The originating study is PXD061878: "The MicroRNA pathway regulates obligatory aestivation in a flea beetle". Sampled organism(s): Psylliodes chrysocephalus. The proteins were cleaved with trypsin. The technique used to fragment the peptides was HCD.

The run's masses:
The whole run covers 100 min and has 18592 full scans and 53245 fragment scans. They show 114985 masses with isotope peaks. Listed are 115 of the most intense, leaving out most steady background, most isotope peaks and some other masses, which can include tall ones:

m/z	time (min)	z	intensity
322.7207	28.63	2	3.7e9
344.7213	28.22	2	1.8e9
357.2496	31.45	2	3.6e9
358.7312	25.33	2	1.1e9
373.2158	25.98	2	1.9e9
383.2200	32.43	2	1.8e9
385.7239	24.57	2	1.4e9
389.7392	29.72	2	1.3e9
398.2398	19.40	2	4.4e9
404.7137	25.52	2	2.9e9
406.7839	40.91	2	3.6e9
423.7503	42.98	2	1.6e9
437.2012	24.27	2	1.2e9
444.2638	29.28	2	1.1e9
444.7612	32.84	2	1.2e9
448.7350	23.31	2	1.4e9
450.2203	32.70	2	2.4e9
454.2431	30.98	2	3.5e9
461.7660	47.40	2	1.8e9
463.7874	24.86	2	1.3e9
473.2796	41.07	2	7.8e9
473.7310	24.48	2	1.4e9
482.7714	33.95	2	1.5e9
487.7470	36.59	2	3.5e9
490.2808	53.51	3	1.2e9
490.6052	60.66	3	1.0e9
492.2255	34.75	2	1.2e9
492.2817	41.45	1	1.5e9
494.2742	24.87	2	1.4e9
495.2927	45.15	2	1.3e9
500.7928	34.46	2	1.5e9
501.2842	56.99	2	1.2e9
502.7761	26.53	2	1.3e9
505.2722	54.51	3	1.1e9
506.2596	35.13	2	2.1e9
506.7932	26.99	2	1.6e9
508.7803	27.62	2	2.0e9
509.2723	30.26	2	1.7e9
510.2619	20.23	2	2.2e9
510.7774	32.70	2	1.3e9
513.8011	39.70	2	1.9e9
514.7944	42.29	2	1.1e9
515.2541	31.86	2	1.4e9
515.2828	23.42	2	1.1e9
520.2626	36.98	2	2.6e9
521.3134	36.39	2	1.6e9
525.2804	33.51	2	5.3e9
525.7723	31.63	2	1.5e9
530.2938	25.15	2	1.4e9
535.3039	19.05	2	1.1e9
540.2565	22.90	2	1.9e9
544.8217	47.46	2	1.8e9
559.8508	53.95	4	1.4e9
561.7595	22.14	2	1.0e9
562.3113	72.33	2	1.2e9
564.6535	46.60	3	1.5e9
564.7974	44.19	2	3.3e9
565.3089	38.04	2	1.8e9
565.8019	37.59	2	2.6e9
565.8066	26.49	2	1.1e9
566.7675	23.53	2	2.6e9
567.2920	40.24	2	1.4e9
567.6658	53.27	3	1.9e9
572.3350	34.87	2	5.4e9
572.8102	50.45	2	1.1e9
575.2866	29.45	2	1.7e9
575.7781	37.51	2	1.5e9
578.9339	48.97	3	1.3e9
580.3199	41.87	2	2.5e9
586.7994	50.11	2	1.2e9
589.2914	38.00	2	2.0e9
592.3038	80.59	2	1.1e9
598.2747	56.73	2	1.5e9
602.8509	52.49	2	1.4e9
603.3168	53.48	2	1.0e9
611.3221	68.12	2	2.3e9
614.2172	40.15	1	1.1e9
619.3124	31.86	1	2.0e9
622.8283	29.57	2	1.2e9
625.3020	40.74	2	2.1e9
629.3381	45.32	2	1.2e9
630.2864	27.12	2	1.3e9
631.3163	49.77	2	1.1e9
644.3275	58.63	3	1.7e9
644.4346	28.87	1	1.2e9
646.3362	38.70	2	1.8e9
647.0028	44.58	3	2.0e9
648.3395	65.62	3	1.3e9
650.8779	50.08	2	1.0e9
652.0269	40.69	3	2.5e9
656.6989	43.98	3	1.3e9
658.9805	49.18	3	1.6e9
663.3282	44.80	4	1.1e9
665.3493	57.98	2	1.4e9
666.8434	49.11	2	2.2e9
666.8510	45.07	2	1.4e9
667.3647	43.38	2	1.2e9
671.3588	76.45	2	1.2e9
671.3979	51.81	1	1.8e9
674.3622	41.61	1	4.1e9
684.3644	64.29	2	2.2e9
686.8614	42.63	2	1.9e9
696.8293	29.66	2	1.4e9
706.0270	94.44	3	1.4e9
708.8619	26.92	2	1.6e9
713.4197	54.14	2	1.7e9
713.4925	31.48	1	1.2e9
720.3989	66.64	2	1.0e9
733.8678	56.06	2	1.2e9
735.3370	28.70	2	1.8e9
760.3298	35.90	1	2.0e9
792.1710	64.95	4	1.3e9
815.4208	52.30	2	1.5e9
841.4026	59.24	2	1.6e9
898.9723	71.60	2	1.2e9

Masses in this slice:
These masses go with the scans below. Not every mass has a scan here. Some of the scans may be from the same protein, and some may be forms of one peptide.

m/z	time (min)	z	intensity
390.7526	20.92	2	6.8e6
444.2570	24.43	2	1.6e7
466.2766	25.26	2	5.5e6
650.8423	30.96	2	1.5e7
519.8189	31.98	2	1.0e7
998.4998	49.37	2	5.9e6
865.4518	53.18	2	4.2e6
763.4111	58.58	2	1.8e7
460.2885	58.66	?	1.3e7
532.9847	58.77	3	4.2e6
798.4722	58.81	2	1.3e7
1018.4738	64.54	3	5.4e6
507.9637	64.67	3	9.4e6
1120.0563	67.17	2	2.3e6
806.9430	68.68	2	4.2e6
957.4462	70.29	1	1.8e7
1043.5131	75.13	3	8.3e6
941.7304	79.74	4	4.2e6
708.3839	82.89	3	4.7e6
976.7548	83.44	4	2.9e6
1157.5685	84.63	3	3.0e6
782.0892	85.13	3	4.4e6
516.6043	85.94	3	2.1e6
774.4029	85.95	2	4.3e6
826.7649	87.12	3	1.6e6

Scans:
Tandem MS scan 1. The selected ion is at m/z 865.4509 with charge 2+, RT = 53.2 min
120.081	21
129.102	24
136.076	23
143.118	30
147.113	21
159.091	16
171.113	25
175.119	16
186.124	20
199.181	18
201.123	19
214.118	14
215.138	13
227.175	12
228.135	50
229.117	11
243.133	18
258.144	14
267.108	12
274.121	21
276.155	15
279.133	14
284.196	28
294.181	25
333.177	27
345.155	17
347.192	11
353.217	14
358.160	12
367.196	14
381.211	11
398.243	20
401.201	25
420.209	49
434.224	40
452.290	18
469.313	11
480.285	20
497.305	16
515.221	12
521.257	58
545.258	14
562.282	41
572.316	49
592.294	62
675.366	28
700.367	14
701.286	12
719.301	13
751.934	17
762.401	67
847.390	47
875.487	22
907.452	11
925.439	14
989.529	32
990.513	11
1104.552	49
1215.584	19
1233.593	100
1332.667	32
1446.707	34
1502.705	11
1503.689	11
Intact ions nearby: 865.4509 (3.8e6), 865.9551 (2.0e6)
Peptide: GLLNVEDNLSIQSAEK 99%
Identified fragments: y11 = 1233.593, y7 = 762.401, internal LN = 228.135, y10 = 1104.552, y5 = 562.282, y4 = 434.224, y13 = 1446.707, y12 = 1332.667, y9 = 989.529, a2 = 143.118, y6 = 675.366, b3 = 284.196, b2 = 171.113, y1-H2O = 129.102, y8 = 875.487, y1 = 147.113, internal NV-CO = 186.124, b4 = 398.243, b5-NH3 = 480.285, internal LS = 201.123, y11-H2O = 1215.584, internal LL-CO = 199.181, b5 = 497.305, y2 = 276.155, internal NV = 214.118, y2-H2O = 258.144, y5-NH3 = 545.258, internal LL = 227.175, y3 = 347.192, internal VE = 229.117, b4-NH3 = 381.211, a5 = 469.313

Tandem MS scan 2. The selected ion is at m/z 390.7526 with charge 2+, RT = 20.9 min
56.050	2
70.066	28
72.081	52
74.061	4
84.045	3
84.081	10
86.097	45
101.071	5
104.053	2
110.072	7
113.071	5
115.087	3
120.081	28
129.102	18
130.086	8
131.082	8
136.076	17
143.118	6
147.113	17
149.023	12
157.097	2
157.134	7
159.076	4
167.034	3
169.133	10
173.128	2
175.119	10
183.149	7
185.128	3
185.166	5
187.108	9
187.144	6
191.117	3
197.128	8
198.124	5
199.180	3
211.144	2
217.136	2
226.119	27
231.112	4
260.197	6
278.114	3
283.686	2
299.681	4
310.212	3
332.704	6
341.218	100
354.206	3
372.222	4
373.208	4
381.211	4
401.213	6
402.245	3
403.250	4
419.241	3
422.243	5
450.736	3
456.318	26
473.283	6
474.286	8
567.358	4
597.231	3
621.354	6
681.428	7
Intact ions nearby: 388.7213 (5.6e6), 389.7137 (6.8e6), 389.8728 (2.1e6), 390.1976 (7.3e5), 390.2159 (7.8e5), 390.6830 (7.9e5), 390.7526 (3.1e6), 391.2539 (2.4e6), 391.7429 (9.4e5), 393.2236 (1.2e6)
Peptide: VPQPVLK 99%
Identified fragments: y6^2 = 341.218, imm. V = 72.081, imm. L/I = 86.097, imm. P = 70.066, internal PQ = 226.119, y4 = 456.318, y1-H2O = 129.102, y1 = 147.113, a2 = 169.133, imm. K-NH3 = 84.081, b2 = 197.128, y1-NH3 = 130.086, y6 = 681.428, y2 = 260.197, y6-NH3^2 = 332.704, imm. Q = 101.071, internal PQ-CO = 198.124, b4 = 422.243, internal PVL = 310.212, imm. Q-NH3 = 84.045

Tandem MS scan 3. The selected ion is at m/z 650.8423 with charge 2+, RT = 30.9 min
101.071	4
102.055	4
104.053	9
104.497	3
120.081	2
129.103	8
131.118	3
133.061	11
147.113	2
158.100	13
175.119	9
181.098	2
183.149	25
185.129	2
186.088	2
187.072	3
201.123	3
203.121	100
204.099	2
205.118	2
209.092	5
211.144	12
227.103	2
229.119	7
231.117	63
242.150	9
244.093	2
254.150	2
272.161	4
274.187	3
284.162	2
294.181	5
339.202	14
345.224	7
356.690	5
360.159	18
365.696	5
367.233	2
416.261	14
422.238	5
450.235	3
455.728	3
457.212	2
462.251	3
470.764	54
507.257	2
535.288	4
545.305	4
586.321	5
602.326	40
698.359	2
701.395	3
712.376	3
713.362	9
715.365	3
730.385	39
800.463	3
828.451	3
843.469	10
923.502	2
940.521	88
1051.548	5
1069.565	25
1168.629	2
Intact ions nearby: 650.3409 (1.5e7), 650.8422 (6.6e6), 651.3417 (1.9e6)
Peptide: TELQIEPQVDK as its M+1 isotope 55%
Identified fragments: y1-H2O = 129.103, y5 = 586.321, imm. E = 102.055, imm. Q = 101.071, y7 = 828.451, y6 = 715.365, y1 = 147.113

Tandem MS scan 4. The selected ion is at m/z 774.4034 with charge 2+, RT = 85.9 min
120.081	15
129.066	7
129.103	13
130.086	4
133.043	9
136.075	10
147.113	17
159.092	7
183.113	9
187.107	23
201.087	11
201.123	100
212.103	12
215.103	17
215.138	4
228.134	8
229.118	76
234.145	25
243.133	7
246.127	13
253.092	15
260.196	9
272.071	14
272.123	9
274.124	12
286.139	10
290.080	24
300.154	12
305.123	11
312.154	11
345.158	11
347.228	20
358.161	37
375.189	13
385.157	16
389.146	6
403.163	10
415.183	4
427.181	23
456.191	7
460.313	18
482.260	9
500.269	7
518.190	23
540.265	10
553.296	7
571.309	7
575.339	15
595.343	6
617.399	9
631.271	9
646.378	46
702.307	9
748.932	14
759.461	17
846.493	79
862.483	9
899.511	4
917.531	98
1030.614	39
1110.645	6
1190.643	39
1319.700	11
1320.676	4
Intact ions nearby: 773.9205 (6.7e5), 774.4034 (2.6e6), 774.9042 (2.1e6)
Peptide: DLEC(+57.02)LASIADLLSK 99%
Identified fragments: a2 = 201.123, y9 = 917.531, y8 = 846.493, b2 = 229.118, y6 = 646.378, y10 = 1030.614, y11 = 1190.643, b3 = 358.161, y2 = 234.145, internal EC(+57.02) = 290.080, b4 = 518.190, y3 = 347.228, y4 = 460.313, y7 = 759.461, y1 = 147.113, internal LEC(+57.02)-H2O = 385.157, y5 = 575.339, internal EC(+57.02)-H2O = 272.071, internal C(+57.02)L-CO = 246.127, y1-H2O = 129.103, internal C(+57.02)L = 274.124, internal IAD = 300.154, internal C(+57.02)LA = 345.158, internal LEC(+57.02) = 403.163, b5 = 631.271, imm. C(cam) = 133.043, b6 = 702.307, internal LE = 243.133, y9-H2O = 899.511, internal LE-CO = 215.138, y1-NH3 = 130.086

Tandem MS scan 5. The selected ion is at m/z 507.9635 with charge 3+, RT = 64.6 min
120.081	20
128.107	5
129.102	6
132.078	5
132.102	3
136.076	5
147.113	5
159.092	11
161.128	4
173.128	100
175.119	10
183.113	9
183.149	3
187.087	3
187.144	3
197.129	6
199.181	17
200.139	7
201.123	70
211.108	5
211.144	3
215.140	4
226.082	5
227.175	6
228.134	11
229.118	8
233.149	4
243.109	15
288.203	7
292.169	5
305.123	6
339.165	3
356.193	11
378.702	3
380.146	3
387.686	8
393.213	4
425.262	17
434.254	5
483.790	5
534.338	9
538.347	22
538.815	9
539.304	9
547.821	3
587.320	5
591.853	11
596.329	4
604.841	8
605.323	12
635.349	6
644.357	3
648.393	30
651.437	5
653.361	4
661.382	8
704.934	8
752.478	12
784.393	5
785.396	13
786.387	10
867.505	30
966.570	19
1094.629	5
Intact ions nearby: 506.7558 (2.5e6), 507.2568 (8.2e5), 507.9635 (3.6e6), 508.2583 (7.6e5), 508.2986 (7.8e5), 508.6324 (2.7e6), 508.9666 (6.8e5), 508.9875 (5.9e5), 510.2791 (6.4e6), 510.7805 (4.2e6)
Peptide: SILNQVDTILHIR 99%
Identified fragments: a2 = 173.128, b2 = 201.123, y7 = 867.505, y4 = 538.347, y8 = 966.570, internal IL-CO = 199.181, y3 = 425.262, internal NQ = 243.109, y6 = 752.478, internal LNQ = 356.193, internal LN = 228.134, y1 = 175.119, b2-H2O = 183.113, y9-NH3^2 = 539.304, y9-H2O^2 = 538.815, y10^2 = 604.841, y11^2 = 661.382, internal LN-CO = 200.139, y2 = 288.203, internal IL = 227.175, internal TI-H2O = 197.129, y9 = 1094.629, y8^2 = 483.790, y7^2 = 434.254, y10-NH3^2 = 596.329, internal TI = 215.140, internal TI-CO = 187.144, y9^2 = 547.821

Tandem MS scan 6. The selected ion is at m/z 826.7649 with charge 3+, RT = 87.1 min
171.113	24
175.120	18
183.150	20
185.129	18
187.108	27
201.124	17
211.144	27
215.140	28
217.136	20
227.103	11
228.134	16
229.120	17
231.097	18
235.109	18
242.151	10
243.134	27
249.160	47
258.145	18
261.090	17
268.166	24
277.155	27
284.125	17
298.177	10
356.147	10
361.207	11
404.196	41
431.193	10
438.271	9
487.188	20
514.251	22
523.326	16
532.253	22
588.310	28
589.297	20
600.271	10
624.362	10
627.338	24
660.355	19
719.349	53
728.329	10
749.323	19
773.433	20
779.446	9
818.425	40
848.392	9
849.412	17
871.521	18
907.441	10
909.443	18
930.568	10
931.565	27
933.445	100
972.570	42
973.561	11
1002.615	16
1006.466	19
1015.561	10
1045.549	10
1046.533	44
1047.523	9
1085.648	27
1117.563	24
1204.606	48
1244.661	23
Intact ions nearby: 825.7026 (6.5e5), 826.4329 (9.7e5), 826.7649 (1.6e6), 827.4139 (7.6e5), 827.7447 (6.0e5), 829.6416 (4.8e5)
Peptide: TETTVLPSQ(+0.98)YITQEIIEAVVDK 60% or TETTVLPSQYITQEIIEAVVDK as its M+1 isotope 10%
Deamidation and a 13C precursor both add about 1 Da.
Identified fragments under the best match: b6-H2O = 627.338, y11 = 1244.661, b5 = 532.253, b5-H2O = 514.251, y7 = 773.433, y6 = 660.355, b2 = 231.097, y3 = 361.207, y9 = 1015.561

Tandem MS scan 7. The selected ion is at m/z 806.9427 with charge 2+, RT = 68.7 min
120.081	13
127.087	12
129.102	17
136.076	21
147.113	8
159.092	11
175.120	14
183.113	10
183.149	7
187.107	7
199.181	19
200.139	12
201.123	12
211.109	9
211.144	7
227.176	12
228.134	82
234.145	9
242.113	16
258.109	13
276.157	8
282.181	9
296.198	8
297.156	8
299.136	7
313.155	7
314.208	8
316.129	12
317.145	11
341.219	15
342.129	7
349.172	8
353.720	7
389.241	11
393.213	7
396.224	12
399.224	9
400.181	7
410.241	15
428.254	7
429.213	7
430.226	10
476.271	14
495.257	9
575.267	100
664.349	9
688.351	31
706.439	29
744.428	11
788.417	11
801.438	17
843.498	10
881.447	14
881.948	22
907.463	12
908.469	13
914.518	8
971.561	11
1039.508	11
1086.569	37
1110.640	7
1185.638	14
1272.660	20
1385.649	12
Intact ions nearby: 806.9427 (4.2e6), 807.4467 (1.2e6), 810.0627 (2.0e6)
Peptide: LNLSVGDIILPEDSK 99%
Identified fragments: y5 = 575.267, b2 = 228.134, y10 = 1086.569, y6 = 688.351, y12 = 1272.660, internal II-CO = 199.181, y7 = 801.438, y1-H2O = 129.102, b3 = 341.219, b4-H2O = 410.241, y11 = 1185.638, internal II = 227.176, a2 = 200.139, internal LS = 201.123, internal LS-H2O = 183.113, b2-NH3 = 211.109, y2 = 234.145, internal GDII = 399.224, y3 = 349.172, y8 = 914.518, y1 = 147.113, internal LP-CO = 183.149, internal LP = 211.144, b4 = 428.254, internal SV = 187.107, internal PED = 342.129

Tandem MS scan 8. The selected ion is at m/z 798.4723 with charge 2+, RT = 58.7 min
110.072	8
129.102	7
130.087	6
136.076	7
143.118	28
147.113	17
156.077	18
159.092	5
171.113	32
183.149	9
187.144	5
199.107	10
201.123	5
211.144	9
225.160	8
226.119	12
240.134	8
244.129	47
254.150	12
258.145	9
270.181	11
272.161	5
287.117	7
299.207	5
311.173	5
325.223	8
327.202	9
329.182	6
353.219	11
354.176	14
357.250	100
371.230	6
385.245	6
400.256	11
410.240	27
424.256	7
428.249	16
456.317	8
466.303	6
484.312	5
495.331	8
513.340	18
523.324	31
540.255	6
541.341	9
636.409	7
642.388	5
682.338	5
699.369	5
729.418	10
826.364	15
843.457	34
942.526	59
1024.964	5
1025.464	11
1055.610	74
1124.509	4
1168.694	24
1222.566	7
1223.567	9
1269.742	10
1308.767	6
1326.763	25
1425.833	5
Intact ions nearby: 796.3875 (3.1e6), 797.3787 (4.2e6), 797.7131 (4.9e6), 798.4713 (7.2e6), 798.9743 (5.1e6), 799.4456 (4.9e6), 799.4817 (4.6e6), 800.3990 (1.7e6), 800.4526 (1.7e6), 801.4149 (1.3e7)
Peptide: GIVGTIIVNSEGVPIK 99%
Identified fragments: y3 = 357.250, y10 = 1055.610, y9 = 942.526, y8 = 843.457, b2 = 171.113, b6-H2O = 523.324, a2 = 143.118, b5-H2O = 410.240, y13 = 1326.763, y11 = 1168.694, y5 = 513.340, y1 = 147.113, b5 = 428.249, internal GVP = 254.150, a5 = 400.256, b3 = 270.181, y7 = 729.418, y12 = 1269.742, internal PI-CO = 183.149, b4 = 327.202, internal VGT = 258.145, internal PI = 211.144, internal VGT-H2O = 240.134, y4 = 456.317, b7-H2O = 636.409, y1-H2O = 129.102, internal GTII = 385.245, y1-NH3 = 130.087, internal IVGT = 371.230, internal GTI = 272.161, y6 = 642.388, a4 = 299.207, y14 = 1425.833

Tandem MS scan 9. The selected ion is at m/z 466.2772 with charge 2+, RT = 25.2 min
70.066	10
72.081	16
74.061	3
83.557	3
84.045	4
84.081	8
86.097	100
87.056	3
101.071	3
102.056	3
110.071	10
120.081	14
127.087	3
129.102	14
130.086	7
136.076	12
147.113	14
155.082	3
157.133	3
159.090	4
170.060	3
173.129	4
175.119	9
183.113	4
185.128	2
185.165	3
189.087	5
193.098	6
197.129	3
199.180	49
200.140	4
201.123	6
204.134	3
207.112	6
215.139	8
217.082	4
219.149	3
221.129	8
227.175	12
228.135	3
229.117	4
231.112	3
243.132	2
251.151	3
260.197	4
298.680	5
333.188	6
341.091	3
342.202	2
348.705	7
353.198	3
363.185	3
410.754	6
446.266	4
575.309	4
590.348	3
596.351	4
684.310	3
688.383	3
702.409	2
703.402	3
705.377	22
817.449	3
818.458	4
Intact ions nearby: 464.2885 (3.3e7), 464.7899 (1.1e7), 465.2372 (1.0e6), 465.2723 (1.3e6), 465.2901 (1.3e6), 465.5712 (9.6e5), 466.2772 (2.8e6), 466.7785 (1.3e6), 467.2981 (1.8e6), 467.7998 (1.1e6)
Peptide: LIDAASTIK 98%
Identified fragments: imm. L/I = 86.097, a2 = 199.180, y7 = 705.377, y1 = 147.113, y1-H2O = 129.102, b2 = 227.175, internal TI = 215.139, imm. K-NH3 = 84.081, y1-NH3 = 130.086, internal ID-CO = 201.123, internal ST = 189.087, y8 = 818.458, internal ID = 229.117, y2 = 260.197, y6 = 590.348, imm. T = 74.061, internal TI-H2O = 197.129, b3 = 342.202

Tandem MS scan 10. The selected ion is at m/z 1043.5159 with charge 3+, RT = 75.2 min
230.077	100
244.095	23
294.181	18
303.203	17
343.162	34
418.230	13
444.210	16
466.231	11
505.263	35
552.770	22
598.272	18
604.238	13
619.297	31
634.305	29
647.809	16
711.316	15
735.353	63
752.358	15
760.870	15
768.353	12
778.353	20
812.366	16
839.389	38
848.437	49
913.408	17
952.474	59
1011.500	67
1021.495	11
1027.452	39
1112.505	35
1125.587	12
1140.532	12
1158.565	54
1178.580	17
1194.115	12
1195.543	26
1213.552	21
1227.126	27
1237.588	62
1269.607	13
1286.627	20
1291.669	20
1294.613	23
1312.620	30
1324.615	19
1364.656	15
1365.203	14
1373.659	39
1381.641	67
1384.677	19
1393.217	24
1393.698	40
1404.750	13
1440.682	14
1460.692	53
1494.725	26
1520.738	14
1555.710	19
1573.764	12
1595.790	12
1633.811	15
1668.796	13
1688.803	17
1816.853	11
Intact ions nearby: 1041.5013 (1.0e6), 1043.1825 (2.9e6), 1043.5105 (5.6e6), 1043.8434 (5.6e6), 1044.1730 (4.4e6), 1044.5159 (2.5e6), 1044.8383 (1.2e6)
Peptide: DNLGGGEVTQIDHLAIIGSPINTTNMGDFK as its M+1 isotope 90%
Identified fragments: b2 = 230.077, y13 = 1381.641, y11 = 1237.588, y9 = 1027.452, b3 = 343.162, y11^2 = 619.297, y14 = 1494.725, internal GGE = 244.095, y12 = 1324.615, y27-NH3^2 = 1384.677, y2 = 294.181, y8 = 913.408, y7 = 812.366, b15-NH3^2 = 752.358, b16 = 1633.811, y6 = 711.316, b15^2 = 760.870, b15 = 1520.738, y10 = 1140.532, y4 = 466.231

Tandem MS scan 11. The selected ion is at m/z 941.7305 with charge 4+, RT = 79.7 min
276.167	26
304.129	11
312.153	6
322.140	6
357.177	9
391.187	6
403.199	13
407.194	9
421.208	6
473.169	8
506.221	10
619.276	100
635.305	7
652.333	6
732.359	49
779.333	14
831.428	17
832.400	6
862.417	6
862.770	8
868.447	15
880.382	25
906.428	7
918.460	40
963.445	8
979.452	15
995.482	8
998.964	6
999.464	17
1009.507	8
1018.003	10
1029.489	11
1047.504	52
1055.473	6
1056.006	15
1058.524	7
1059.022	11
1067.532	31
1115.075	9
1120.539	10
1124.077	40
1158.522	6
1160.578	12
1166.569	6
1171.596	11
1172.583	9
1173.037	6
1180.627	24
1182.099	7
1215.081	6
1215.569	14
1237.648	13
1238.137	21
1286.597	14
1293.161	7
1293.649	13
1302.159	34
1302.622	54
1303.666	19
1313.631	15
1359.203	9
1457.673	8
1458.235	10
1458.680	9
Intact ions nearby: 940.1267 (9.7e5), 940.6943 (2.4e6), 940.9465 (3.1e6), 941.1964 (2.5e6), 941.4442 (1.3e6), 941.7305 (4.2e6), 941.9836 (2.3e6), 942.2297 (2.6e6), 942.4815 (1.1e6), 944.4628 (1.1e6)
Peptide: ETANVETHIYQPVVSHTQVLLNEIESVIPDMEK as its M+1 isotope 90%
Identified fragments: y5 = 619.276, y9 = 1047.504, y6 = 732.359, y8 = 918.460, b20^2 = 1124.077, b23^2 = 1302.159, b19^2 = 1067.532, b21^2 = 1180.627, y7 = 831.428, b23^3 = 868.447, b11 = 1286.597, b23-NH3^2 = 1293.649, b22^2 = 1237.648, y10 = 1160.578, y9-H2O = 1029.489, b21-H2O^2 = 1171.596, b19-NH3^2 = 1059.022, b26-NH3^2 = 1458.235, b18^2 = 1018.003, y3 = 407.194, b20-H2O^2 = 1115.075, internal LNE = 357.177, b9 = 995.482, internal PDME = 473.169, b19-H2O^2 = 1058.524, y21-NH3^2 = 1182.099, b23-H2O^2 = 1293.161, b10 = 1158.522

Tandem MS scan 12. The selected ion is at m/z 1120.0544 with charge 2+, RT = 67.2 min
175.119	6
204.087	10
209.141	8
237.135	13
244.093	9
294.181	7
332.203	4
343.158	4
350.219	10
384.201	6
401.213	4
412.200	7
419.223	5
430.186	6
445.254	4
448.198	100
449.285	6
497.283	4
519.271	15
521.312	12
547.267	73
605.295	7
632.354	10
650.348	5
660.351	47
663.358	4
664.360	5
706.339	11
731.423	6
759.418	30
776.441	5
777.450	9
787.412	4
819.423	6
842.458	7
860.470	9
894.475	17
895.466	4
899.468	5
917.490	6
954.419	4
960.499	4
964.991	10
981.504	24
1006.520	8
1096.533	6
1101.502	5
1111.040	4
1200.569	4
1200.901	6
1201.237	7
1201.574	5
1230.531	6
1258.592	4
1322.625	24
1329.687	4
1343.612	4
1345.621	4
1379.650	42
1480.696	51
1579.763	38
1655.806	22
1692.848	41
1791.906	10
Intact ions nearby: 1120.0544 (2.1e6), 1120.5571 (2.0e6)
Peptide: YFHVIVTGPEDSPFEGGLFK 99%
Identified fragments: b3 = 448.198, b4 = 547.267, y14 = 1480.696, b5 = 660.351, y13 = 1379.650, y16 = 1692.848, y15 = 1579.763, b6 = 759.418, y9 = 981.504, y12 = 1322.625, y8 = 894.475, a4 = 519.271, internal HV = 237.135, y5 = 521.312, y18^2 = 964.991, y17 = 1791.906, internal HVI = 350.219, a5 = 632.354, internal EGG = 244.093, b7 = 860.470, internal HV-CO = 209.141, y2 = 294.181, b7-H2O = 842.458, b3-H2O = 430.186, b8 = 917.490, a6 = 731.423, internal HVIV = 449.285, internal FHV = 384.201, y10 = 1096.533, b8-H2O = 899.468, y6 = 650.348, internal FHVI = 497.283

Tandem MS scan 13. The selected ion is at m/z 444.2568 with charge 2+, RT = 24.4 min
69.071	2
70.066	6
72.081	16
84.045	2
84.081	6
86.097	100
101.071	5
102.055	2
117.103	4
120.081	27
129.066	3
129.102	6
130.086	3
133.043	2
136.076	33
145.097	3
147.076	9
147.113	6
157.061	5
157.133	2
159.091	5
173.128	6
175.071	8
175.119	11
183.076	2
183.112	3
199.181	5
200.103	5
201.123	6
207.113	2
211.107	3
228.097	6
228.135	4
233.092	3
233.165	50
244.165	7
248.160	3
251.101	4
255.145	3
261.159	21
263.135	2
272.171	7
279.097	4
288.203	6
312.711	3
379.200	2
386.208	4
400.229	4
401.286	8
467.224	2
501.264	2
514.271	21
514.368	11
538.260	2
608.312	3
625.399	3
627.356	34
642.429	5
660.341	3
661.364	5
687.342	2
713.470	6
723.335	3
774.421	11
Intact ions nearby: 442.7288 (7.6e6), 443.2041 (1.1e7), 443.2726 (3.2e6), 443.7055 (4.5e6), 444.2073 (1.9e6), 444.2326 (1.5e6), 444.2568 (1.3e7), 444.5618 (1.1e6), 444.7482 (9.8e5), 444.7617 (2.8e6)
Peptide: IFINQPR 99%
Identified fragments: imm. L/I = 86.097, a2 = 233.165, y5 = 627.356, imm. F = 120.081, y4 = 514.271, b2 = 261.159, y6 = 774.421, y1 = 175.119, y2 = 272.171, imm. P = 70.066, imm. Q = 101.071, internal IN = 228.135, y3 = 400.229, y2-NH3 = 255.145, imm. Q-NH3 = 84.045, y6-NH3^2 = 379.200
Likely also present: SSAQIILR (2+, m/z 444.27): b2 = 175.071, y2 = 288.203, y3 = 401.286, y4 = 514.368, y5 = 642.429, y6 = 713.470

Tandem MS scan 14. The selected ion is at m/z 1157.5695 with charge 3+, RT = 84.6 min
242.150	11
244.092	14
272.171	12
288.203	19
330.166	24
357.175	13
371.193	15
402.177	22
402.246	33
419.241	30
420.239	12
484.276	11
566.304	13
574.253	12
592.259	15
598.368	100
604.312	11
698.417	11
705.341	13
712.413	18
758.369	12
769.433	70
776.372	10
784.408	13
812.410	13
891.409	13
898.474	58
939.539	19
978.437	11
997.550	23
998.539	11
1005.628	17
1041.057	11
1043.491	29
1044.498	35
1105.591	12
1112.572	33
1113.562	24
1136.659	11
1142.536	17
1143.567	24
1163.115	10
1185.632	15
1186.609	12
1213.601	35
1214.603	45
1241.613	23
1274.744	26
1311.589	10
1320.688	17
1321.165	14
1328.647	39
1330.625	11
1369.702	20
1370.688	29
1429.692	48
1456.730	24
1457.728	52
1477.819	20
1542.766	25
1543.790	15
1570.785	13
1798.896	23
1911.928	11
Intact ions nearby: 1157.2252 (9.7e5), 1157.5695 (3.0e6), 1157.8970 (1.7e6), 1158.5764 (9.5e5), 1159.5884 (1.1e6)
Peptide: TLDFDLADSYTSIQDLQLTSEDVEGNPVNLR as its M+2 isotope 90%
Identified fragments: y5 = 598.368, y7 = 769.433, y8 = 898.474, y13 = 1429.692, y12 = 1328.647, y10 = 1112.572, y3 = 402.246, y14 = 1542.766, b3 = 330.166, y9 = 997.550, y11 = 1241.613, y2 = 288.203, y6 = 712.413, b5 = 592.259, internal QD = 244.092, b8 = 891.409, internal IQD = 357.175, b6 = 705.341, b7-H2O = 758.369, b5-H2O = 574.253, internal IQ = 242.150, b9 = 978.437, b7 = 776.372, b12-H2O = 1311.589

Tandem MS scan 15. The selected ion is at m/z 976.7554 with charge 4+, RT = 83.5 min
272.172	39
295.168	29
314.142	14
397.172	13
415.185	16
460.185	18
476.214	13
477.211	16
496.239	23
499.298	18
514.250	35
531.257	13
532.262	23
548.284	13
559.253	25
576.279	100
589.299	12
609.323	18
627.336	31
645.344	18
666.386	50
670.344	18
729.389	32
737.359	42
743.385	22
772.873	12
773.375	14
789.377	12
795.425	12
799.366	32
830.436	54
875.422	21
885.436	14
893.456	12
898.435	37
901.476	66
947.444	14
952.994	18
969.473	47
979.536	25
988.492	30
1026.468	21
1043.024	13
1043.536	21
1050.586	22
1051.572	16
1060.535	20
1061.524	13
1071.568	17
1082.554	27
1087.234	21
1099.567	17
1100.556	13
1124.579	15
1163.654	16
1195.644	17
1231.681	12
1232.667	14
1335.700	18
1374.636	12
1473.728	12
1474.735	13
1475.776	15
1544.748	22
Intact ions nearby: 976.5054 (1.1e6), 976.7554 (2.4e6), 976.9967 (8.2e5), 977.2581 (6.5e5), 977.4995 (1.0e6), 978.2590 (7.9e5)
Peptide: TETTVLPSQYITQEIIEAVVDKQEDGIATTENIPR as its M+2 isotope 85%
Identified fragments: y8 = 901.476, y7 = 830.436, y2 = 272.172, b5-H2O = 514.250, y6 = 729.389, b6-H2O = 627.336, b5 = 532.262, y4 = 499.298, b6 = 645.344, y20^2 = 1099.567, y10 = 1071.568, b4-H2O = 415.185, internal PSQY = 476.214, y19^2 = 1043.024, internal PSQYI = 589.299, y16^2 = 893.456

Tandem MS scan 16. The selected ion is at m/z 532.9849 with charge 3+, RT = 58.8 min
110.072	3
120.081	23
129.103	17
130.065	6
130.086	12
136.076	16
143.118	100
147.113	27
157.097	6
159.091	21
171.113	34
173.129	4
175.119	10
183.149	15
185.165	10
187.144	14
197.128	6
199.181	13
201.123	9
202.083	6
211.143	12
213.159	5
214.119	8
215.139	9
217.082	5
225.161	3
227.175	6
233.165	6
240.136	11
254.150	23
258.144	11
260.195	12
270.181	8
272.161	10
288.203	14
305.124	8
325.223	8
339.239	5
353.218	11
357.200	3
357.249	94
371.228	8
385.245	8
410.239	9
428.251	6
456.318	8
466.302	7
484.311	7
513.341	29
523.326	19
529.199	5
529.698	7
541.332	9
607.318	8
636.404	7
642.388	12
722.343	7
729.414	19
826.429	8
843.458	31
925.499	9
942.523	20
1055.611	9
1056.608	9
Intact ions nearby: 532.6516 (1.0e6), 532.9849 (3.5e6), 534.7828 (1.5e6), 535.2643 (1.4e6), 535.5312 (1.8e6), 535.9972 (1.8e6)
Peptide: GIVGTIIVNSEGVPIK as its M+1 isotope 99%
Identified fragments: a2 = 143.118, y3 = 357.249, b2 = 171.113, y8 = 843.458, y5 = 513.341, y1 = 147.113, internal GVP = 254.150, y9 = 942.523, y7 = 729.414, b6-H2O = 523.326, y1-H2O = 129.103, internal PI-CO = 183.149, internal TI-CO = 187.144, internal II-CO = 199.181, internal PI = 211.143, y2 = 260.195, y1-NH3 = 130.086, y6 = 642.388, internal VGT = 258.144, internal VGT-H2O = 240.136, internal IV-CO = 185.165, internal GTI = 272.161, b6 = 541.332, y9-NH3 = 925.499, y10 M+1 = 1056.608, y10 = 1055.611, b5-H2O = 410.239, internal TI = 215.139, y8-NH3 = 826.429, internal GTII = 385.245, b3 = 270.181, y4 = 456.318, internal IVGT = 371.228, internal VN = 214.119, b7-H2O = 636.404, internal II = 227.175, internal VG = 157.097, internal VP = 197.128, b5 = 428.251, internal NS = 202.083, internal SE = 217.082, y3-H2O = 339.239, internal IV = 213.159

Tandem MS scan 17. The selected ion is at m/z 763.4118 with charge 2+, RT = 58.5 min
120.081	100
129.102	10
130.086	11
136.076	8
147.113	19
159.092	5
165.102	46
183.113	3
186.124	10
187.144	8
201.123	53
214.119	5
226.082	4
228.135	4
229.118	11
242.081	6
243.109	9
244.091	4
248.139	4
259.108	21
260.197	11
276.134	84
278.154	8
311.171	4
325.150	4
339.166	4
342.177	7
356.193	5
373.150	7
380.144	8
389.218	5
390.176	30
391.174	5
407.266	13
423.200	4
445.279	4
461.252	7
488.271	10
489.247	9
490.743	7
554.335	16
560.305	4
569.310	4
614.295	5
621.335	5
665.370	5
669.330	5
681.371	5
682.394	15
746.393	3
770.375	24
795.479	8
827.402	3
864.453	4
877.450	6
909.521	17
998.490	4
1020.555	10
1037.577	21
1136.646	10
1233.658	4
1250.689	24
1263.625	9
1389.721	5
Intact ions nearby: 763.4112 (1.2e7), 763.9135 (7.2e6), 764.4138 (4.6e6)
Peptide: FQNVQNIQFFIK 99%
Identified fragments: imm. F = 120.081, b2 = 276.134, b3 = 390.176, y10 = 1250.689, b2-NH3 = 259.108, y8 = 1037.577, y1 = 147.113, y7 = 909.521, y4 = 554.335, y5 = 682.394, y3 = 407.266, y2 = 260.197, y1-NH3 = 130.086, y8-NH3 = 1020.555, internal NV-CO = 186.124, y9 = 1136.646, y1-H2O = 129.102, internal QN = 243.109, b4 = 489.247, y6 = 795.479, internal QNV = 342.177, a4 = 461.252, b3-NH3 = 373.150, internal QNI = 356.193, internal NV = 214.119, internal IQF = 389.218, y5-NH3 = 665.370, y11-NH3^2 = 681.371, a2 = 248.139, y10-NH3 = 1233.658, internal QFF = 423.200, internal VQ = 228.135, b7-NH3 = 827.402

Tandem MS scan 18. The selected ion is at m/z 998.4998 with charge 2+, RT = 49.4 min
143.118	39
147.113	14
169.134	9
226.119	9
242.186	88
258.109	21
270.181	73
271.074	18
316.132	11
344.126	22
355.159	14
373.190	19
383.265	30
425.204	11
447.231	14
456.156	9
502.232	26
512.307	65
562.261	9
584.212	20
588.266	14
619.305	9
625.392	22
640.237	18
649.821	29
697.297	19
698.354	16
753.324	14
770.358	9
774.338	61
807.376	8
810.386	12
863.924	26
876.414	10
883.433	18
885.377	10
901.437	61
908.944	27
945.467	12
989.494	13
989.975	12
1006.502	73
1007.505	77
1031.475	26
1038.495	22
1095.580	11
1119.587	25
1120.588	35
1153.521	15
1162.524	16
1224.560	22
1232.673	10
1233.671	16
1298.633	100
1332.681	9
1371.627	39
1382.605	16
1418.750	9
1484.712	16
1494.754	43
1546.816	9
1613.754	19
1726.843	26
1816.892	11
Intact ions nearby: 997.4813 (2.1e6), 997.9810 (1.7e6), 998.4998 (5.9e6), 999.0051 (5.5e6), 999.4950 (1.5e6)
Peptide: LMQEPVPGISAVPDDSNAR 90%
Identified fragments: y13 = 1298.633, y7 = 774.338, y15 = 1494.754, y13^2 = 649.821, y10 = 1031.475, b4 = 502.232, b3 = 373.190, b6 = 698.354, internal QEP = 355.159, y4 = 447.231, parent-H2O^2 = 989.494, parent-NH3^2 = 989.975, y5 = 562.261

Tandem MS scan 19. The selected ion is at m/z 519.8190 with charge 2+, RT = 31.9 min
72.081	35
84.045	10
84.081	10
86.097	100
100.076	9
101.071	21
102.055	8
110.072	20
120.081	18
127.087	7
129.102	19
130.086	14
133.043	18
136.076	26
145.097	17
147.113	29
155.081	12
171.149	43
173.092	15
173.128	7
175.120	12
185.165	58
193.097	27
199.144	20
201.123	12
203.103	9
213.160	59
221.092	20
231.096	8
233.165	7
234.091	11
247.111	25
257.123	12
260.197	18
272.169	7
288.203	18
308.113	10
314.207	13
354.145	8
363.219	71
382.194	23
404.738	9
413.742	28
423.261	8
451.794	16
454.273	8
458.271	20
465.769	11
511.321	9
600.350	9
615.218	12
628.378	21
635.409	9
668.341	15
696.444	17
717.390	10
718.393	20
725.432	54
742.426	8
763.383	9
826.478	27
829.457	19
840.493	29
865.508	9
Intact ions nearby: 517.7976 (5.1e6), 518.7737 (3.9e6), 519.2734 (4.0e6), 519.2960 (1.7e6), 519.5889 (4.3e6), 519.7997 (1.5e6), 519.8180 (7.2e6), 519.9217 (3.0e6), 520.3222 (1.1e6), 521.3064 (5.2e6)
Peptide: VVGSPTPLLR 50%
Identified fragments: imm. L/I = 86.097, a2 = 171.149, imm. V = 72.081, y8 = 840.493, b2 = 199.144, y2 = 288.203, y6 = 696.444, y1 = 175.120

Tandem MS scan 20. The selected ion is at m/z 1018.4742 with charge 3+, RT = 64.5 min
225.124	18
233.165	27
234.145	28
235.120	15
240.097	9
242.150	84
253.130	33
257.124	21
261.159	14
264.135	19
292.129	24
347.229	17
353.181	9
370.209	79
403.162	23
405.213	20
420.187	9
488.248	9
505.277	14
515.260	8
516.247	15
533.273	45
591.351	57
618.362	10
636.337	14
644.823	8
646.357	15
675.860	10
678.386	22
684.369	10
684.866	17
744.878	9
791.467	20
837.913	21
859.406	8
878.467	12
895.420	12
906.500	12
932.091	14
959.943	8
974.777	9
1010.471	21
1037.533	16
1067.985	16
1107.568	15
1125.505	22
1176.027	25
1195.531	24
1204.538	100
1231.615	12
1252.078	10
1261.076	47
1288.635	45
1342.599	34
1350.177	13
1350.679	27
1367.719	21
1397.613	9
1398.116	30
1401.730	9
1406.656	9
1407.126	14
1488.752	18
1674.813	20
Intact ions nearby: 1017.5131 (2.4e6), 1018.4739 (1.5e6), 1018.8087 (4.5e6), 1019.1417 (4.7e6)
Peptide: IQQYLGTDDTEDGESIGGHMDLSPFISK 99%
Identified fragments: y23^2 = 1204.538, b2 = 242.150, b3 = 370.209, y5 = 591.351, y24^2 = 1261.076, b4 = 533.273, y12 = 1288.635, y25^2 = 1342.599, y26-NH3^2 = 1398.116, y2 = 234.145, internal FI-CO = 233.165, y22^2 = 1176.027, y23-H2O^2 = 1195.531, internal QY = 292.129, y21^2 = 1125.505, y6 = 678.386, internal QQ = 257.124, y16^2 = 837.913, y19^2 = 1010.471, y7 = 791.467, y16 = 1674.813, internal QYL = 405.213, internal QY-CO = 264.135, b2-NH3 = 225.124, y14 = 1488.752, y3 = 347.229, y20^2 = 1067.985, y9 = 1037.533, b4-NH3 = 516.247, b5 = 646.357, a4 = 505.277, internal FI = 261.159, y17^2 = 895.420, y8 = 906.500, y11 = 1231.615, a5 = 618.362, y24-H2O^2 = 1252.078, b3-NH3 = 353.181, internal QQY = 420.187, y14^2 = 744.878, y13 = 1401.730, y12^2 = 644.823, b4-H2O = 515.260, y18^2 = 959.943

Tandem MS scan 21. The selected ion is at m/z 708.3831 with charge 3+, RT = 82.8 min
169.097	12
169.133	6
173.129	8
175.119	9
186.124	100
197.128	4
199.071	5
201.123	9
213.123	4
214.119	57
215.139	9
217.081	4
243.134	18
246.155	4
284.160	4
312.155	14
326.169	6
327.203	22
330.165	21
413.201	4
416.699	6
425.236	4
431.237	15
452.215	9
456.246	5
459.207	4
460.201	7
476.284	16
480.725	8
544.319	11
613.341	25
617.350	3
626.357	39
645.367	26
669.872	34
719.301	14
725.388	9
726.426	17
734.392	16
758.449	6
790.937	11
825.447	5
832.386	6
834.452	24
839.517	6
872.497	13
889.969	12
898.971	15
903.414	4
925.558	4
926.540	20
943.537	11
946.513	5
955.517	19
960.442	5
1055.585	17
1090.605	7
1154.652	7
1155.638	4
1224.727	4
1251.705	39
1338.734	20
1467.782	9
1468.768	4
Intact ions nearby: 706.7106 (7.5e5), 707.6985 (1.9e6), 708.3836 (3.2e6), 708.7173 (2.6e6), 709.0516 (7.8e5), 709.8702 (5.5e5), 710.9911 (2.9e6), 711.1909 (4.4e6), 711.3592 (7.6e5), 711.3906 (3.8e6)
Peptide: NVLESLESPVESIIHSLTR 99%
Identified fragments: a2 = 186.124, b2 = 214.119, y11 = 1251.705, y11^2 = 626.357, y12^2 = 669.872, y5 = 613.341, y15^2 = 834.452, b3 = 327.203, internal LES = 330.165, y12 = 1338.734, y8 = 926.540, y17^2 = 955.517, internal LE = 243.134, y9 = 1055.585, y6 = 726.426, y13^2 = 734.392, y4 = 476.284, y16^2 = 898.971, internal LES-H2O = 312.155, y16-H2O^2 = 889.969, y14^2 = 790.937, internal LT = 215.139, y13-H2O^2 = 725.388, y13 = 1467.782, y1 = 175.119, internal SL = 201.123, internal SL-CO = 173.129, y10 = 1154.652, internal PV-CO = 169.133, y7 = 839.517, internal PVE = 326.169, y15-H2O^2 = 825.447, b4 = 456.246, y17-H2O^2 = 946.513, internal ES-H2O = 199.071, internal ESPV = 413.201, internal PV = 197.128, internal ES = 217.081, internal ESLE = 459.207, internal SPV = 284.160, y11-H2O^2 = 617.350

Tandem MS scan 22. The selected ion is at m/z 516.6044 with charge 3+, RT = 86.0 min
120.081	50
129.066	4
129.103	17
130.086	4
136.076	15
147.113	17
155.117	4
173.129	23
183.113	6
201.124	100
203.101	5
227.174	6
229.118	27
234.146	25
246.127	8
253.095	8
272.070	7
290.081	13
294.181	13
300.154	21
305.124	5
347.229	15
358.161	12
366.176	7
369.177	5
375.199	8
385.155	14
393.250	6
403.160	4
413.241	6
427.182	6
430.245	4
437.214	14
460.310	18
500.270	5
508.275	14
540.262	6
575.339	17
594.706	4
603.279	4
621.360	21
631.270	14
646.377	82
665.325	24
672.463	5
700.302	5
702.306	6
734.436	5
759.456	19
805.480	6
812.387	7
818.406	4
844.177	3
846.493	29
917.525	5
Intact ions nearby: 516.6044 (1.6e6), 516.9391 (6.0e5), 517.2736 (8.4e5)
The same neutral mass as scan 4, in a different charge state and at about the same time. Shared peaks include that scan's y2, y3, y4, y5, y6, y7, y8 and y9.
Peptide: DLEC(+57.02)LASIADLLSK 99%
Identified fragments: a2 = 201.124, y6 = 646.377, y8 = 846.493, b2 = 229.118, y2 = 234.146, internal IAD = 300.154, y7 = 759.456, y4 = 460.310, y1 = 147.113, y5 = 575.339, y1-H2O = 129.103, y3 = 347.229, b5 = 631.270, internal EC(+57.02) = 290.081, b3 = 358.161, internal EC(+57.02)-H2O = 272.070, b6 = 702.306, internal IADL = 413.241, internal LL = 227.174, y9 = 917.525, y1-NH3 = 130.086, a5 = 603.279

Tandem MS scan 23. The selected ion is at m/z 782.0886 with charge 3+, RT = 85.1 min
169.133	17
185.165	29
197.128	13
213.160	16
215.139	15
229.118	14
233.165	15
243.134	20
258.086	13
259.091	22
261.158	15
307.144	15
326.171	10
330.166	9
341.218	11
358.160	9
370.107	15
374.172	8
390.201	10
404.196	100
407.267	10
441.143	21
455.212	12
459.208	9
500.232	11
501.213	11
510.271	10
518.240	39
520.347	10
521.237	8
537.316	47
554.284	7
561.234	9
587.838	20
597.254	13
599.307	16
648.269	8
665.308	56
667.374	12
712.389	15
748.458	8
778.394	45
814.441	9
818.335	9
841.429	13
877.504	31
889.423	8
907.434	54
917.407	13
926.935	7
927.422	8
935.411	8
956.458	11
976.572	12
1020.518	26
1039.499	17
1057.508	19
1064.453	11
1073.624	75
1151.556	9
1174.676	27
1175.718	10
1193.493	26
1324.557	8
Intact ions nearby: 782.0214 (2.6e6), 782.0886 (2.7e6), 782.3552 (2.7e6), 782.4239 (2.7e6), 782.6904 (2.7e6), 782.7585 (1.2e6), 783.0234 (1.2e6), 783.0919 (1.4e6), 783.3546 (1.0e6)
Peptide: VIQEELEDTITPVEEVLFLK 99%
Identified fragments: y9 = 1073.624, y9^2 = 537.316, y7 = 877.504, a2 = 185.165, y10 = 1174.676, y10^2 = 587.838, b9 = 1057.508, b9-H2O = 1039.499, b2 = 213.160, b5 = 599.307, b6 = 712.389, b7 = 841.429, y8 = 976.572, internal PVEE = 455.212, internal IQEE = 500.232, b3 = 341.218, b8 = 956.458, y4 = 520.347, y3 = 407.267, internal PVE = 326.171, internal LED = 358.160, internal DTI = 330.166, internal LEDT = 459.208, y6 = 748.458, internal PVEEV = 554.284

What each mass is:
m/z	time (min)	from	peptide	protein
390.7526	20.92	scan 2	VPQPVLK	Myosin light chain kinase, smooth muscle (A0A9P0G9M1)
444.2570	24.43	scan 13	IFINQPR	Thioredoxin-like protein 1 (A0A9P0D274)
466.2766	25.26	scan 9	LIDAASTIK	Myosin light chain kinase, smooth muscle (A0A9P0G9M1)
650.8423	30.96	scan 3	TELQIEPQVDK as its M+1 isotope (uncertain)	Myosin light chain kinase, smooth muscle (A0A9P0G9M1), if the peptide is right
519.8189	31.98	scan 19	VVGSPTPLLR (uncertain)	Myosin light chain kinase, smooth muscle (A0A9P0G9M1), if the peptide is right
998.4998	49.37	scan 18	LMQEPVPGISAVPDDSNAR	UBC core domain-containing protein (A0A9P0G863)
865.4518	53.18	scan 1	GLLNVEDNLSIQSAEK	Myosin light chain kinase, smooth muscle (A0A9P0G9M1)
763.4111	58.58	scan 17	FQNVQNIQFFIK	Thioredoxin-like protein 1 (A0A9P0D274)
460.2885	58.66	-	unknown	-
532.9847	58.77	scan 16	GIVGTIIVNSEGVPIK as its M+1 isotope	Dynein light chain roadblock (A0A9P0D5G8)
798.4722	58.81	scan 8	GIVGTIIVNSEGVPIK	Dynein light chain roadblock (A0A9P0D5G8)
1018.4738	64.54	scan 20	IQQYLGTDDTEDGESIGGHMDLSPFISK	Thioredoxin-like protein 1 (A0A9P0D274)
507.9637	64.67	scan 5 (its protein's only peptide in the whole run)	SILNQVDTILHIR	H15 domain-containing protein (A0A9P0CYG2) (rests on one peptide)
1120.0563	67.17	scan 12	YFHVIVTGPEDSPFEGGLFK	UBC core domain-containing protein (A0A9P0G863)
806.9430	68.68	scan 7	LNLSVGDIILPEDSK	Myosin light chain kinase, smooth muscle (A0A9P0G9M1)
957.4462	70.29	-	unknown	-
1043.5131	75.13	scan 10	DNLGGGEVTQIDHLAIIGSPINTTNMGDFK as its M+1 isotope	Thioredoxin-like protein 1 (A0A9P0D274)
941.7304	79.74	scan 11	ETANVETHIYQPVVSHTQVLLNEIESVIPDMEK as its M+1 isotope	Myosin light chain kinase, smooth muscle (A0A9P0G9M1)
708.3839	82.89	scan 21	NVLESLESPVESIIHSLTR	Myosin light chain kinase, smooth muscle (A0A9P0G9M1)
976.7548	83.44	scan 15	TETTVLPSQYITQEIIEAVVDKQEDGIATTENIPR as its M+2 isotope	Myosin light chain kinase, smooth muscle (A0A9P0G9M1)
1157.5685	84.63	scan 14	TLDFDLADSYTSIQDLQLTSEDVEGNPVNLR as its M+2 isotope	Thioredoxin-like protein 1 (A0A9P0D274)
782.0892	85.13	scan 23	VIQEELEDTITPVEEVLFLK	Myosin light chain kinase, smooth muscle (A0A9P0G9M1)
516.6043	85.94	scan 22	DLEC(+57.02)LASIADLLSK	Myosin light chain kinase, smooth muscle (A0A9P0G9M1)
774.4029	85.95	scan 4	DLEC(+57.02)LASIADLLSK	Myosin light chain kinase, smooth muscle (A0A9P0G9M1)
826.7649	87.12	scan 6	TETTVLPSQ(+0.98)YITQEIIEAVVDK (uncertain)	Myosin light chain kinase, smooth muscle (A0A9P0G9M1), if the peptide is right

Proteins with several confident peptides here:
- Scans 1, 2, 4, 7, 9, 11, 15, 21, 22 and 23: 9 peptides of Myosin light chain kinase, smooth muscle (PSYICH_LOCUS3362, A0A9P0G9M1). These scans cover residues 592-598, 999-1014, 1186-1194, 1282-1300, 1797-1810, 2252-2284, 2323-2337, 3180-3199 and 3591-3625 of its 12291 residues. Scans 3, 6 and 19 may belong here too.
- Scans 10, 13, 14, 17 and 20: 5 peptides of Thioredoxin-like protein 1 (PSYICH_LOCUS8621, A0A9P0D274). These scans cover residues 103-130, 193-230 and 234-275 of its 285 residues.
- Scans 12 and 18: 2 peptides of UBC core domain-containing protein (PSYICH_LOCUS4438, A0A9P0G863). These scans cover residues 15-53 of its 151 residues.